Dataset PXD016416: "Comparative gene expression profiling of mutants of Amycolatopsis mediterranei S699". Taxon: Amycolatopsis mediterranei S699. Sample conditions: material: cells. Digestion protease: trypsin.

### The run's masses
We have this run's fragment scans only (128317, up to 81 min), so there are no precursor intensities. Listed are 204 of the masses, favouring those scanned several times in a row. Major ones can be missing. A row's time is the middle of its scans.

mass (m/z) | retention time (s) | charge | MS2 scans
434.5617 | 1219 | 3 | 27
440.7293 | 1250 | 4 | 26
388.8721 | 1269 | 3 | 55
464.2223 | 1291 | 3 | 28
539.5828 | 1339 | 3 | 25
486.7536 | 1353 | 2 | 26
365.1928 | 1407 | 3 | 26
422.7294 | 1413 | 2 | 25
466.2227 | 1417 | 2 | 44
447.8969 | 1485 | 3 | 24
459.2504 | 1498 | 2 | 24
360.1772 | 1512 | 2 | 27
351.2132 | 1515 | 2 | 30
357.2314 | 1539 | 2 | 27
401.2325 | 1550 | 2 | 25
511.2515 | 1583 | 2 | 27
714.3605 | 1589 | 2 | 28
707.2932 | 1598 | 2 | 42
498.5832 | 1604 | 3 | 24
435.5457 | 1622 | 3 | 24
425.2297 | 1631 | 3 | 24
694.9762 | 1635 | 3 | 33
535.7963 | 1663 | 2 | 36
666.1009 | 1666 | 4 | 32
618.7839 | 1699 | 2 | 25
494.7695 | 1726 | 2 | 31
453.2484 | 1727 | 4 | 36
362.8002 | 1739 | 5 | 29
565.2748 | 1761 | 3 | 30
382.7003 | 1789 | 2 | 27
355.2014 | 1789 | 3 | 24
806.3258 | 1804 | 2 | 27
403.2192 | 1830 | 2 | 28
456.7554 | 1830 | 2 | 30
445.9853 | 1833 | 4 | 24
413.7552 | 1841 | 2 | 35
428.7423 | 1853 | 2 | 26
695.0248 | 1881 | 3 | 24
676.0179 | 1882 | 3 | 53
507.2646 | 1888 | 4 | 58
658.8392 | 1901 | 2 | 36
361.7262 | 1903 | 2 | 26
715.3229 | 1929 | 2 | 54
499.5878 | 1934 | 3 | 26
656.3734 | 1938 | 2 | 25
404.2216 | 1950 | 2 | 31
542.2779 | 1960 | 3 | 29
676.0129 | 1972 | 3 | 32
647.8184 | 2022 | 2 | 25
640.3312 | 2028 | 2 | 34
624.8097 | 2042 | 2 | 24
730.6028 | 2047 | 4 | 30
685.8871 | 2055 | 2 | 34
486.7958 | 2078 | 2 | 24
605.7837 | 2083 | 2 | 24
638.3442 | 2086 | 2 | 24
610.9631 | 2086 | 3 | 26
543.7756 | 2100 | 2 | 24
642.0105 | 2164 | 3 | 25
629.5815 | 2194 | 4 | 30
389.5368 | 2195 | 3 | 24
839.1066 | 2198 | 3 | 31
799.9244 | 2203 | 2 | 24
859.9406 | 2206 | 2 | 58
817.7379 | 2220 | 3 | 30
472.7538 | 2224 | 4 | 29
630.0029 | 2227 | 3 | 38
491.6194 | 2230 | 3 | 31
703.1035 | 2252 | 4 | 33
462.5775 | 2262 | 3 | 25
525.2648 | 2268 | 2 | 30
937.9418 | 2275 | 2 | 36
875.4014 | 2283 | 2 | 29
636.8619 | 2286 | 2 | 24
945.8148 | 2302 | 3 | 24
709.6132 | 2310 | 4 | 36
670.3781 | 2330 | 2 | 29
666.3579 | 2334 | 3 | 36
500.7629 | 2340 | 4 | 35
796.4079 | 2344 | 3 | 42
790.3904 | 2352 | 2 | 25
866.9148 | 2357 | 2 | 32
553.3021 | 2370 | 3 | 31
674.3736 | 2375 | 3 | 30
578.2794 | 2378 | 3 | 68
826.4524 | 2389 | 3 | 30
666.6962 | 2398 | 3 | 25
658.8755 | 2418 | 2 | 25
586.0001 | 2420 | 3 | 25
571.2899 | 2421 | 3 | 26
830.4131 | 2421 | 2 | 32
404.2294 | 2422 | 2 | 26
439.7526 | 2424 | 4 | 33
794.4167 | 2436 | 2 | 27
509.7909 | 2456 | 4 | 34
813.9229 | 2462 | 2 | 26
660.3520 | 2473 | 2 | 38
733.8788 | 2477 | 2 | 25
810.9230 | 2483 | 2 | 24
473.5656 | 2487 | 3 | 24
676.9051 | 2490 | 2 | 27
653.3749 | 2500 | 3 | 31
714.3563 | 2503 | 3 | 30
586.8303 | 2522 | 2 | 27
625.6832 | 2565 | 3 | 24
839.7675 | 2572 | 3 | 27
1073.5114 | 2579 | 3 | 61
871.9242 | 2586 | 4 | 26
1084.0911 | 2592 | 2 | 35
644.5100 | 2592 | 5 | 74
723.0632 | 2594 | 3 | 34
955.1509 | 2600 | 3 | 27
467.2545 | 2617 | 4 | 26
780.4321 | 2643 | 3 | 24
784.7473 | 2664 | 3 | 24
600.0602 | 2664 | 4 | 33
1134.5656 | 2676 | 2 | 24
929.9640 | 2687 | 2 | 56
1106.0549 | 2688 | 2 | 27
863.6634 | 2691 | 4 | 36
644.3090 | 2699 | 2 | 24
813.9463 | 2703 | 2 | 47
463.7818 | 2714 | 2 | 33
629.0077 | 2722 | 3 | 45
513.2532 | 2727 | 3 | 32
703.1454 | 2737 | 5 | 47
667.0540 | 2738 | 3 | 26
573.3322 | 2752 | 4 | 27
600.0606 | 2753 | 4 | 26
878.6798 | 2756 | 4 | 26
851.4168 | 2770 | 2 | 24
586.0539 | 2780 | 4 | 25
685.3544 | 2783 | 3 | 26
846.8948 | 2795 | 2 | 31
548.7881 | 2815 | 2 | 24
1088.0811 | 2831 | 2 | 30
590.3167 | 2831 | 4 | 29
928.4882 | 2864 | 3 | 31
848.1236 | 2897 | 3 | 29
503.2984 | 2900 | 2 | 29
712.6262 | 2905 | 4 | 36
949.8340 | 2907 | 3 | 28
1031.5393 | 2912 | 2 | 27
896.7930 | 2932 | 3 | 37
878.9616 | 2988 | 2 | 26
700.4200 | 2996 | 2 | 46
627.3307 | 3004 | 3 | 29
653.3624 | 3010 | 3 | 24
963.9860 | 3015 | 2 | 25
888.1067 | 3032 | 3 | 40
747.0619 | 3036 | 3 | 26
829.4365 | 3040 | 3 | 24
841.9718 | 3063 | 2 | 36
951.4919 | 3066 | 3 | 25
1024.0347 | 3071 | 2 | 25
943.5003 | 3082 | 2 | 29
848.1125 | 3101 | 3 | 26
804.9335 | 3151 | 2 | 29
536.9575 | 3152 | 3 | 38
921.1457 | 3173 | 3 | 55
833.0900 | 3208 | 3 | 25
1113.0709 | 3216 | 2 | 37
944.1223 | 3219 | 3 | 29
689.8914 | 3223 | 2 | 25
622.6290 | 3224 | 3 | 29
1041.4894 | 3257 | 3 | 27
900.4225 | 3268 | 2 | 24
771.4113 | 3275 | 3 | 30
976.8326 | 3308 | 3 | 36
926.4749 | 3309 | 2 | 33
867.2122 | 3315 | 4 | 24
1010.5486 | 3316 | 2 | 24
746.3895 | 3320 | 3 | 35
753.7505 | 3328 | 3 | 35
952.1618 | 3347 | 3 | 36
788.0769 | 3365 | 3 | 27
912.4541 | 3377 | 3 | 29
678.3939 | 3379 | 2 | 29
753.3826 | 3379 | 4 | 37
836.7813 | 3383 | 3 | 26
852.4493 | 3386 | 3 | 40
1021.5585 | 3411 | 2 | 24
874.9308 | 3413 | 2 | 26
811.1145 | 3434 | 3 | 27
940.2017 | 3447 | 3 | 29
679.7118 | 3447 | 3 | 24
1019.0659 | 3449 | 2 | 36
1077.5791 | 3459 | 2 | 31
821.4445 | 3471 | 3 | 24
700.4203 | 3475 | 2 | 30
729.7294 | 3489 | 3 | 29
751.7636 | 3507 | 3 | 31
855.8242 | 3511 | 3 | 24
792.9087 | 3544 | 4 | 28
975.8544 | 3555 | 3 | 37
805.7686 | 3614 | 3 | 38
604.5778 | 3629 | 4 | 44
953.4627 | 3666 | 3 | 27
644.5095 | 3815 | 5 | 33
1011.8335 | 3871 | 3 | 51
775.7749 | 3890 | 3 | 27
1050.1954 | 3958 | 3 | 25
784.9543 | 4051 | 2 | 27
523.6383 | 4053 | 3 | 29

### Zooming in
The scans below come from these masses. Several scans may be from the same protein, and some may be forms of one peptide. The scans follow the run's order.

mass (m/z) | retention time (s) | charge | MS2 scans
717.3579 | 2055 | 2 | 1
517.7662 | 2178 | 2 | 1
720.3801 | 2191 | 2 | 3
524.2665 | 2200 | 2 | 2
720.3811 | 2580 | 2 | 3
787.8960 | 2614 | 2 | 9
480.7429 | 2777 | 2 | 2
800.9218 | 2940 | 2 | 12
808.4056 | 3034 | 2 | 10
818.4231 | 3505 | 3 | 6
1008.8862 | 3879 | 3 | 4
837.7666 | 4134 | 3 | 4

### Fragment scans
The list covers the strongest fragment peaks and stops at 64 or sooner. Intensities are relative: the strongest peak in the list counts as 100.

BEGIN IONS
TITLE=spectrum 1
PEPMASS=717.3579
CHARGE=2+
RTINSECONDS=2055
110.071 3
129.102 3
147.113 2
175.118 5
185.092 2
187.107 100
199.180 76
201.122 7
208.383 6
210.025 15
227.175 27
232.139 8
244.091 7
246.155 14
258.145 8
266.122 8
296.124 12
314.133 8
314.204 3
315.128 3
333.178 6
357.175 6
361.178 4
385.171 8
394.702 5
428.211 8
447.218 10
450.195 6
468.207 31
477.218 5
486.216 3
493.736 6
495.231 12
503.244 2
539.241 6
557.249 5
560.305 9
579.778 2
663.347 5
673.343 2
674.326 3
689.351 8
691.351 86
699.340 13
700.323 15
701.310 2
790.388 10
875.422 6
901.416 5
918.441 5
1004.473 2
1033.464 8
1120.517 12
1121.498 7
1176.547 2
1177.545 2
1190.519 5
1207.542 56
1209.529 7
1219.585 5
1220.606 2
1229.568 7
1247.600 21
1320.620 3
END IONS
Assigned peaks: 199.180 (a2) | 1207.542 (y11) | 227.175 (b2) | 1120.517 (y10) | 447.218 (y4) | 790.388 (y7) | 560.305 (y5) | 258.145 (y2-18) | 689.351 (y6) | 1033.464 (y9) | 357.175 (int. ELN) | 333.178 (y3) | 918.441 (y8) | 901.416 (y8-17) | 1190.519 (y11-17) | 314.204 (b3) | 129.102 (y1-18) | 1320.620 (y12) | 147.113 (y1)
Proposed sequence: IISSDQTELNGEK
ID confidence: secure

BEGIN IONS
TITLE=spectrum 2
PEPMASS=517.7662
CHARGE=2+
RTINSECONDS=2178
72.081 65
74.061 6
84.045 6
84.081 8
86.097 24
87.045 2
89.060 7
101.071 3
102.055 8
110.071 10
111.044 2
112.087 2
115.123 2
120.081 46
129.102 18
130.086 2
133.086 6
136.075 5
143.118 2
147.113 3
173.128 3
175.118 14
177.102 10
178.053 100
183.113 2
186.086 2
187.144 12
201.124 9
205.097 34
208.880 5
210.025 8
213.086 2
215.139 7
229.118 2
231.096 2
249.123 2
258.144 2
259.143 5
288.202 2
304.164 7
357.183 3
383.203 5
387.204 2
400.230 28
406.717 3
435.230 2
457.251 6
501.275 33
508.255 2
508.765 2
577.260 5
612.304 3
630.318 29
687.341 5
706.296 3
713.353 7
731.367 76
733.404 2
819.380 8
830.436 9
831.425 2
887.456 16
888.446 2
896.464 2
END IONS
Assigned peaks: 731.367 (y7) | 72.081 (V immonium) | 120.081 (F immonium) | 205.097 (b2) | 501.275 (y5) | 630.318 (y6) | 400.230 (y4) | 887.456 (y9) | 175.118 (y1) | 177.102 (a2) | 830.436 (y8) | 201.124 (int. VT) | 102.055 (E immonium) | 304.164 (b3) | 713.353 (y7-18) | 74.061 (T immonium) | 84.045 (E-18 immonium) | 383.203 (y4-17) | 173.128 (int. VT-28) | 357.183 (y7-18^2) | 612.304 (y6-18) | 406.717 (y8-18^2) | 387.204 (b4-18) | 231.096 (int. TE) | 435.230 (y9-18^2) | 258.144 (int. GVT) | 508.765 (parent-18^2) | 213.086 (int. TE-18) | 183.113 (int. VT-18) | 112.087 (R-17 immonium)
Proposed sequence: FGVTETPAGR
ID confidence: secure

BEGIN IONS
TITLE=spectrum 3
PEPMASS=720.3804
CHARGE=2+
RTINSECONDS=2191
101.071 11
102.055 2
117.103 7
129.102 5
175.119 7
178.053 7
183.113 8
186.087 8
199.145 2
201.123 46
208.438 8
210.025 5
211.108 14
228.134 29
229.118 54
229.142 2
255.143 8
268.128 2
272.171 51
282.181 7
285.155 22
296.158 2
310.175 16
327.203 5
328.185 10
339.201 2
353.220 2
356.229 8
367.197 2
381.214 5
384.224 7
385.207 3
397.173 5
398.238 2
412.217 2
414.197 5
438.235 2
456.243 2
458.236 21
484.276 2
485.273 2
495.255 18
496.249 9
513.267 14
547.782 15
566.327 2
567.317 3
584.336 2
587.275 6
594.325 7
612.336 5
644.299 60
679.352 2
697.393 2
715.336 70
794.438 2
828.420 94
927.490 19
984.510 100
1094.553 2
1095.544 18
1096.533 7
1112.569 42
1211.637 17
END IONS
Assigned peaks: 984.510 (y10) | 828.420 (y8) | 715.336 (y7) | 644.299 (y6) | 229.118 (b2) | 272.171 (y2) | 201.123 (a2) | 1112.569 (y11) | 228.134 (int. VQ) | 285.155 (int. VQG) | 458.236 (y4) | 927.490 (y9) | 1095.544 (y11-17) | 495.255 (b5-18) | 1211.637 (y12) | 310.175 (b3-18) | 547.782 (y11-18^2) | 211.108 (b2-18) | 513.267 (b5) | 101.071 (Q immonium) | 328.185 (b3) | 255.143 (y2-17) | 186.087 (int. QG) | 384.224 (int. VVQG) | 175.119 (y1) | 594.325 (b6-18) | 587.275 (y5) | 327.203 (int. VVQ) | 612.336 (b6) | 438.235 (b4-18) | 584.336 (a6) | 1094.553 (y11-18) | 485.273 (a5) | 398.238 (int. QGVL) | 456.243 (b4) | 199.145 (int. VV) | 102.055 (a1)
Proposed sequence: EVVQGVLAGEGEPR
ID confidence: secure

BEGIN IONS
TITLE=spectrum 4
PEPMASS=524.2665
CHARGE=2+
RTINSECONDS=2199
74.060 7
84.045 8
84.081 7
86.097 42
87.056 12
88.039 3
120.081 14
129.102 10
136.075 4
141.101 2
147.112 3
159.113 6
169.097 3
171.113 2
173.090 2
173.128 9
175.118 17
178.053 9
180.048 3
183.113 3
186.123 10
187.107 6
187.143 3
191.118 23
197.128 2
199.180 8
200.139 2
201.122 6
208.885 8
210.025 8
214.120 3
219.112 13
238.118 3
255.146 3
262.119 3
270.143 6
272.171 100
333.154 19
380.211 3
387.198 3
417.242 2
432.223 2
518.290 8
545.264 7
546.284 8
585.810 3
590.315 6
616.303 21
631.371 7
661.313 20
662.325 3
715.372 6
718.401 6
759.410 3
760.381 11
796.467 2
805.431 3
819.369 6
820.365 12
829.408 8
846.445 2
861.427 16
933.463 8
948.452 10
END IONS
Assigned peaks: 272.171 (y2) | 191.118 (a2) | 616.303 (y6) | 333.154 (b3) | 175.118 (y1) | 120.081 (F immonium) | 219.112 (b2) | 87.056 (N immonium) | 186.123 (int. NV-28) | 829.408 (y8) | 74.060 (T immonium) | 545.264 (y5) | 715.372 (y7) | 387.198 (y3) | 262.119 (int. FN) | 214.120 (int. NV) | 255.146 (y2-17) | 88.039 (D immonium) | 432.223 (b4) | 171.113 (int. VA) | 173.090 (int. AT)
Proposed sequence: AFNVATGDPR
ID confidence: secure

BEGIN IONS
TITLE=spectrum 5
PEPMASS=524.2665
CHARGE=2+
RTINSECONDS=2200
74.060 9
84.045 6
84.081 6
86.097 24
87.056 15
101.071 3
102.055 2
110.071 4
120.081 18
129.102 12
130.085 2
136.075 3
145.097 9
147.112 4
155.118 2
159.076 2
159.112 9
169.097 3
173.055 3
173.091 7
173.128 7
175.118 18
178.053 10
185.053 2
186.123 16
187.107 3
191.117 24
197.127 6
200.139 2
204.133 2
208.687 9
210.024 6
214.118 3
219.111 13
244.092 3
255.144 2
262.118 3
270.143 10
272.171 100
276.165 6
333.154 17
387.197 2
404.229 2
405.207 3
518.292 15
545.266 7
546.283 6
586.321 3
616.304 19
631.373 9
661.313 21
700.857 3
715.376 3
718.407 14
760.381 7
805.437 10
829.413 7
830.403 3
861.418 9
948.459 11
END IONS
Same precursor as scan 4 and at about the same time. The peaks in common include that scan's b3, y1, y2, y3, y5, y6, y7 and y8.
Assigned peaks: 272.171 (y2) | 191.117 (a2) | 616.304 (y6) | 175.118 (y1) | 120.081 (F immonium) | 333.154 (b3) | 186.123 (int. NV-28) | 87.056 (N immonium) | 219.111 (b2) | 74.060 (T immonium) | 145.097 (int. AT-28) | 829.413 (y8) | 545.266 (y5) | 173.091 (int. AT) | 262.118 (int. FN) | 214.118 (int. NV) | 715.376 (y7) | 173.055 (int. GD) | 387.197 (y3) | 255.144 (y2-17) | 159.076 (int. TG)
Proposed sequence: AFNVATGDPR
ID confidence: secure

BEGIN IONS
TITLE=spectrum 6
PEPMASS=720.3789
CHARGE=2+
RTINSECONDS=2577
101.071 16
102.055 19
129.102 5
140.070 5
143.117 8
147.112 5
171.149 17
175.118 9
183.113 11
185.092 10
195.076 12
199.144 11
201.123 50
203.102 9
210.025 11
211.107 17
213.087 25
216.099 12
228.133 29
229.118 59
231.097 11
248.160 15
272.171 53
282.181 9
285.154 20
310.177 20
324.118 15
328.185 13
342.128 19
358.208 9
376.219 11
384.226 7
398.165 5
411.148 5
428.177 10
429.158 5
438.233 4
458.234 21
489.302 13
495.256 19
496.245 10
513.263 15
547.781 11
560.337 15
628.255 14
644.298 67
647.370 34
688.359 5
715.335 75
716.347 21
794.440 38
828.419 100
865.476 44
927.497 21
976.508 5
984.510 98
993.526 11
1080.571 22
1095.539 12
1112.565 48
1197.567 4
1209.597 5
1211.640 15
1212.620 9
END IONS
The same precursor as scan 3, but 6 min later. Shared peaks include scan 3's y2, y4, y6, y7, y8, y10, y11 and y12.
Assigned peaks: 828.419 (y8) | 984.510 (y10) | 715.335 (y7) | 644.298 (y6) | 229.118 (b2) | 272.171 (y2) | 201.123 (a2) | 1112.565 (y11) | 228.133 (int. VQ) | 458.234 (y4) | 310.177 (b3-18) | 285.154 (int. VQG) | 495.256 (b5-18) | 102.055 (a1) | 211.107 (b2-18) | 171.149 (int. VV-28) | 101.071 (Q immonium) | 513.263 (b5) | 1211.640 (y12) | 328.185 (b3) | 1095.539 (y11-17) | 199.144 (int. VV) | 547.781 (y11-18^2) | 175.118 (y1) | 384.226 (int. VVQG) | 438.233 (b4-18)
Proposed sequence: EVVQGVLAGEGEPR
ID confidence: secure

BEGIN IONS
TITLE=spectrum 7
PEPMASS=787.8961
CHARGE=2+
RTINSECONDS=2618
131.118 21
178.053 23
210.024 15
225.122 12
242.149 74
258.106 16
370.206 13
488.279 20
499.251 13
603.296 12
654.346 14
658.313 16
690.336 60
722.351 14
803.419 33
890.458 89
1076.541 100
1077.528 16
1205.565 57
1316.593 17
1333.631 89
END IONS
Assigned peaks: 1076.541 (y9) | 890.458 (y8) | 1333.631 (y11) | 242.149 (b2) | 690.336 (y6) | 1205.565 (y10) | 803.419 (y7) | 488.279 (y4) | 1316.593 (y11-17) | 258.106 (int. QE) | 658.313 (y11-18^2) | 722.351 (y12-18^2) | 499.251 (b4) | 370.206 (b3) | 225.122 (b2-17) | 603.296 (y10^2)
Proposed sequence: IQQEWSLSDEALR
ID confidence: secure

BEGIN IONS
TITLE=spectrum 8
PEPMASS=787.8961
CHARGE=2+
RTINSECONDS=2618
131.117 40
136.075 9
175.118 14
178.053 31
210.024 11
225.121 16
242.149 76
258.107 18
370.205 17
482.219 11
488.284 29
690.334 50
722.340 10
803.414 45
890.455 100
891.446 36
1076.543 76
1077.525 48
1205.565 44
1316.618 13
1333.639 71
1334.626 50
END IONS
Same precursor as scan 7 and at about the same time. Recurring here: scan 7's b3, y4, y6, y7, y8, y9, y10 and y11.
Assigned peaks: 890.455 (y8) | 1076.543 (y9) | 242.149 (b2) | 1333.639 (y11) | 690.334 (y6) | 803.414 (y7) | 1205.565 (y10) | 488.284 (y4) | 258.107 (int. QE) | 370.205 (b3) | 225.121 (b2-17) | 175.118 (y1) | 1316.618 (y11-17) | 482.219 (b4-17) | 722.340 (y12-18^2)
Proposed sequence: IQQEWSLSDEALR
ID confidence: secure

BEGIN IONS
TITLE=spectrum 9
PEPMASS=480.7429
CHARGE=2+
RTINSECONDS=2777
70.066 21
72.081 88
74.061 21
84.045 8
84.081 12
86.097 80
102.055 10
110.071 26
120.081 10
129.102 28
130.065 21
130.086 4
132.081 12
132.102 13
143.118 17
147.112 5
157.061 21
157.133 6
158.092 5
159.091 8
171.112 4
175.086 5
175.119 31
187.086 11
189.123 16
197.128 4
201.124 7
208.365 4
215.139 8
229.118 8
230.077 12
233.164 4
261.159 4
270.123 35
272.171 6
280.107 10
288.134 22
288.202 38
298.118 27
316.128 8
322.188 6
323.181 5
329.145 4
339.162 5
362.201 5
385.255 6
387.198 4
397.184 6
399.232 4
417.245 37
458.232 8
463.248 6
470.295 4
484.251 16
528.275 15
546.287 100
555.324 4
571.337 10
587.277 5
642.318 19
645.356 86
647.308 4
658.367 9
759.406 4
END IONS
Assigned peaks: 546.287 (y4) | 72.081 (V immonium) | 645.356 (y5) | 86.097 (L/I immonium) | 288.202 (y2) | 417.245 (y3) | 175.119 (y1) | 298.118 (b2-18) | 288.134 (a2) | 528.275 (y4-18) | 102.055 (a1) | 159.091 (W immonium) | 229.118 (int. VE) | 84.045 (E-18 immonium) | 316.128 (b2) | 201.124 (int. VE-28) | 397.184 (b3-18) | 323.181 (y5^2) | 158.092 (y1-17) | 387.198 (a3) | 399.232 (y3-18)
Proposed sequence: EWVEELR
ID confidence: secure

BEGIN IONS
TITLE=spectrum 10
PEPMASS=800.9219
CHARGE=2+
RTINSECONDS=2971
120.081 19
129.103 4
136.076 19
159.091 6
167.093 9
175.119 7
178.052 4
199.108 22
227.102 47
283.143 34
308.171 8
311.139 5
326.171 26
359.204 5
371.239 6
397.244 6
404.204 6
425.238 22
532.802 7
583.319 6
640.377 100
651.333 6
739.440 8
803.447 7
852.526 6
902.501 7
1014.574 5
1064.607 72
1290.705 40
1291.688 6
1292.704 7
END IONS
Assigned peaks: 640.377 (y6) | 1064.607 (y10) | 227.102 (int. PE) | 1290.705 (y12) | 283.143 (a2) | 326.171 (int. PDL) | 425.238 (int. PDLV) | 199.108 (int. PE-28) | 120.081 (F immonium) | 136.076 (Y immonium) | 739.440 (y7) | 175.119 (y1) | 532.802 (y10^2) | 651.333 (int. PEPDLV) | 852.526 (y8) | 359.204 (y3) | 311.139 (b2)
Proposed sequence: YFPEPDLVPIAPSR
ID confidence: secure

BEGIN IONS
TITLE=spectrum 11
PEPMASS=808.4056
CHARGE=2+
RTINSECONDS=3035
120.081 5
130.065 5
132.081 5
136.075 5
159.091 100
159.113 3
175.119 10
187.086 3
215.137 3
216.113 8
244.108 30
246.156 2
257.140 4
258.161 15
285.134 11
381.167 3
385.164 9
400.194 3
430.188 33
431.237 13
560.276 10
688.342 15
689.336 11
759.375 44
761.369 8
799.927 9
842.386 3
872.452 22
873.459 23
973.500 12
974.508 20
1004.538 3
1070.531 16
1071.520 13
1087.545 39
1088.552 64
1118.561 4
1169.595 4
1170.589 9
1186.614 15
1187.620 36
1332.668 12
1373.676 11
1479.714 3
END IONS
Assigned peaks: 159.091 (W immonium) | 759.375 (y7) | 1087.545 (y10) | 430.188 (b3) | 244.108 (b2) | 873.459 (y8 isotope) | 872.452 (y8) | 1070.531 (y10-17) | 1186.614 (y11) | 688.342 (y6) | 431.237 (y4) | 973.500 (y9) | 560.276 (y5) | 175.119 (y1) | 216.113 (a2) | 1169.595 (y11-17) | 400.194 (int. WVN) | 215.137 (int. TL) | 246.156 (y2)
Proposed sequence: GWWVNTLAQEANAR
ID confidence: secure

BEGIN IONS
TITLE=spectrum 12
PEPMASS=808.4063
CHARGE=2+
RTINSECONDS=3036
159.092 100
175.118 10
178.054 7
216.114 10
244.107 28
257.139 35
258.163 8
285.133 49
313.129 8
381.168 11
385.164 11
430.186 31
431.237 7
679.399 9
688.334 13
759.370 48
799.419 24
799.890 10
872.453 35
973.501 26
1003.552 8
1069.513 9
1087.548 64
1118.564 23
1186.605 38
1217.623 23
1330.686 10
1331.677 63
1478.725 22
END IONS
Same precursor as scan 11 and at about the same time. The peaks in common include scan 11's y1, y4, y6, y7, y8, y9, y10 and y11.
Assigned peaks: 159.092 (W immonium) | 1087.548 (y10) | 759.370 (y7) | 1186.605 (y11) | 872.453 (y8) | 430.186 (b3) | 244.107 (b2) | 973.501 (y9) | 688.334 (y6) | 216.114 (a2) | 175.118 (y1) | 799.890 (parent-17^2) | 431.237 (y4)
Proposed sequence: GWWVNTLAQEANAR
ID confidence: secure

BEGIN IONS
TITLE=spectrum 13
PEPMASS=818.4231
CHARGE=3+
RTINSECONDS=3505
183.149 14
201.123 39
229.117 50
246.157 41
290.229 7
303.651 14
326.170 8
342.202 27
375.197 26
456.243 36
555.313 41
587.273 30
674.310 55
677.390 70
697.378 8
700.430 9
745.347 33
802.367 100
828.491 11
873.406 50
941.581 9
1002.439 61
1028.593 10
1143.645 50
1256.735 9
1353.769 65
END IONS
Assigned peaks: 802.367 (y8) | 1002.439 (y10) | 674.310 (y6) | 873.406 (y9) | 229.117 (b2) | 555.313 (b5) | 246.157 (y2) | 201.123 (a2) | 456.243 (b4) | 745.347 (y7) | 587.273 (y5) | 342.202 (b3) | 375.197 (y3)
Proposed sequence: DLLNVGAVDLVAATVEAGASPDEAR
ID confidence: secure
Likely also present: GILPIDSLQLLIDAR, charge 2, m/z 818.99; its peaks: 700.430 (y6) | 828.491 (y7) | 941.581 (y8) | 1353.769 (y12)

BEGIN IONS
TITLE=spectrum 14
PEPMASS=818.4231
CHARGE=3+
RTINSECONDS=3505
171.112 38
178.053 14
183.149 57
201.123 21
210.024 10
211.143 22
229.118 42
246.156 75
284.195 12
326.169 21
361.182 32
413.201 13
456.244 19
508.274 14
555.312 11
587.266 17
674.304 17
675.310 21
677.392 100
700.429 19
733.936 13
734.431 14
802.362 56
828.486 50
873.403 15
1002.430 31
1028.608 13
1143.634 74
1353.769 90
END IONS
Same precursor as scan 13 and at about the same time. Recurring here: scan 13's b2, b4, b5, y2, y6, y8 and y9.
Assigned peaks: 246.156 (y2) | 802.362 (y8) | 229.118 (b2) | 201.123 (a2) | 456.244 (b4) | 674.304 (y6) | 873.403 (y9) | 555.312 (b5)
Proposed sequence: DLLNVGAVDLVAATVEAGASPDEAR
ID confidence: probable
Likely also present: GILPIDSLQLLIDAR, charge 2, m/z 818.99; its peaks: 171.112 (b2) | 284.195 (b3) | 361.182 (y3) | 700.429 (y6) | 828.486 (y7) | 1028.608 (y9) | 1143.634 (y10) | 1353.769 (y12)

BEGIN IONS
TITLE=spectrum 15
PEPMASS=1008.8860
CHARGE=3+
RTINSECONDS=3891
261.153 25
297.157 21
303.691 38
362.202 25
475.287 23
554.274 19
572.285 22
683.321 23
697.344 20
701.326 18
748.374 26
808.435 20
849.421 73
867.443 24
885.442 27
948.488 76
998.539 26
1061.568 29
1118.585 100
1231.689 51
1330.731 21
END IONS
Assigned peaks: 1118.585 (y11) | 948.488 (y9) | 849.421 (y8) | 1231.689 (y12) | 1061.568 (y10) | 885.442 (b8) | 998.539 (b9) | 748.374 (y7) | 261.153 (y2) | 362.202 (y3) | 867.443 (b8-18) | 475.287 (y4) | 683.321 (b6-18) | 572.285 (b5) | 1330.731 (y13) | 554.274 (b5-18) | 701.326 (b6)
Proposed sequence: EVELTELAITPAQVAEVIGLVTSGELTNK
ID confidence: secure

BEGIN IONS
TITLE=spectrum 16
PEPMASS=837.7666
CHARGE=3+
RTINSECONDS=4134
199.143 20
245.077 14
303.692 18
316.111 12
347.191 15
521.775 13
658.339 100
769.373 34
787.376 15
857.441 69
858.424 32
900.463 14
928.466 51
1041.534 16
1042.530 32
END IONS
Assigned peaks: 658.339 (y6) | 857.441 (y8) | 928.466 (y9) | 769.373 (b8-18) | 1042.530 (b11) | 199.143 (b2) | 787.376 (b8) | 347.191 (y3) | 900.463 (b9) | 245.077 (int. DE) | 316.111 (int. DEA)
Proposed sequence: VVSDDSALLAAIDEALAAQPDVAEK
ID confidence: probable

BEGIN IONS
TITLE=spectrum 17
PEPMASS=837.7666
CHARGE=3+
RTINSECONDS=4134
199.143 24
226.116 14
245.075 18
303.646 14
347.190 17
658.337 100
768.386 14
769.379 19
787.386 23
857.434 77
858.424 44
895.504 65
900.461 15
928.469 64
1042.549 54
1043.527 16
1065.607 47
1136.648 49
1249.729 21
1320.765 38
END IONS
Same precursor as scan 16 and at about the same time. The peaks in common include scan 16's b2, b8, b9, y3, y6, y8 and y9.
Assigned peaks: 658.337 (y6) | 857.434 (y8) | 928.469 (y9) | 199.143 (b2) | 787.386 (b8) | 245.075 (int. DE) | 347.190 (y3) | 900.461 (b9) | 768.386 (y7-18) | 226.116 (int. QP)
Proposed sequence: VVSDDSALLAAIDEALAAQPDVAEK
ID confidence: probable

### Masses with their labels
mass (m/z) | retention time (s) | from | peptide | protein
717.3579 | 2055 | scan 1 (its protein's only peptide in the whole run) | IISSDQTELNGEK | Lipoprotein (A0A9R0P5D5) (rests on one peptide)
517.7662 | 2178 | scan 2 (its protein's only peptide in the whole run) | FGVTETPAGR | AIM24 family protein (A0A9R0P6K0) (rests on one peptide)
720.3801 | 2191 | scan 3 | EVVQGVLAGEGEPR | gatB
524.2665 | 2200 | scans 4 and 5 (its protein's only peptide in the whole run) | AFNVATGDPR | UDP-glucose 4-epimerase (A0A9R0P0J2) (rests on one peptide)
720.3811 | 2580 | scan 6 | EVVQGVLAGEGEPR | gatB
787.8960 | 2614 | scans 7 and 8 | IQQEWSLSDEALR | gatB
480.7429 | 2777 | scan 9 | EWVEELR | gatB
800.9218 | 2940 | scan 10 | YFPEPDLVPIAPSR | gatB
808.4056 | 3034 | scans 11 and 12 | GWWVNTLAQEANAR | gatB
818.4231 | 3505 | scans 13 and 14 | DLLNVGAVDLVAATVEAGASPDEAR | gatB
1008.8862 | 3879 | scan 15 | EVELTELAITPAQVAEVIGLVTSGELTNK | gatB
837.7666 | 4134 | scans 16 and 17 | VVSDDSALLAAIDEALAAQPDVAEK | gatB

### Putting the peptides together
- Scans 3, 6, 7, 8, 9, 10, 11, 12, 13, 14, 15, 16 and 17: 8 peptides of Aspartyl/glutamyl-tRNA(Asn/Gln) amidotransferase subunit B (gatB, A0A9R0NT65). These scans cover residues 294-314, 328-408, 412-425 and 435-459 of its 498 residues.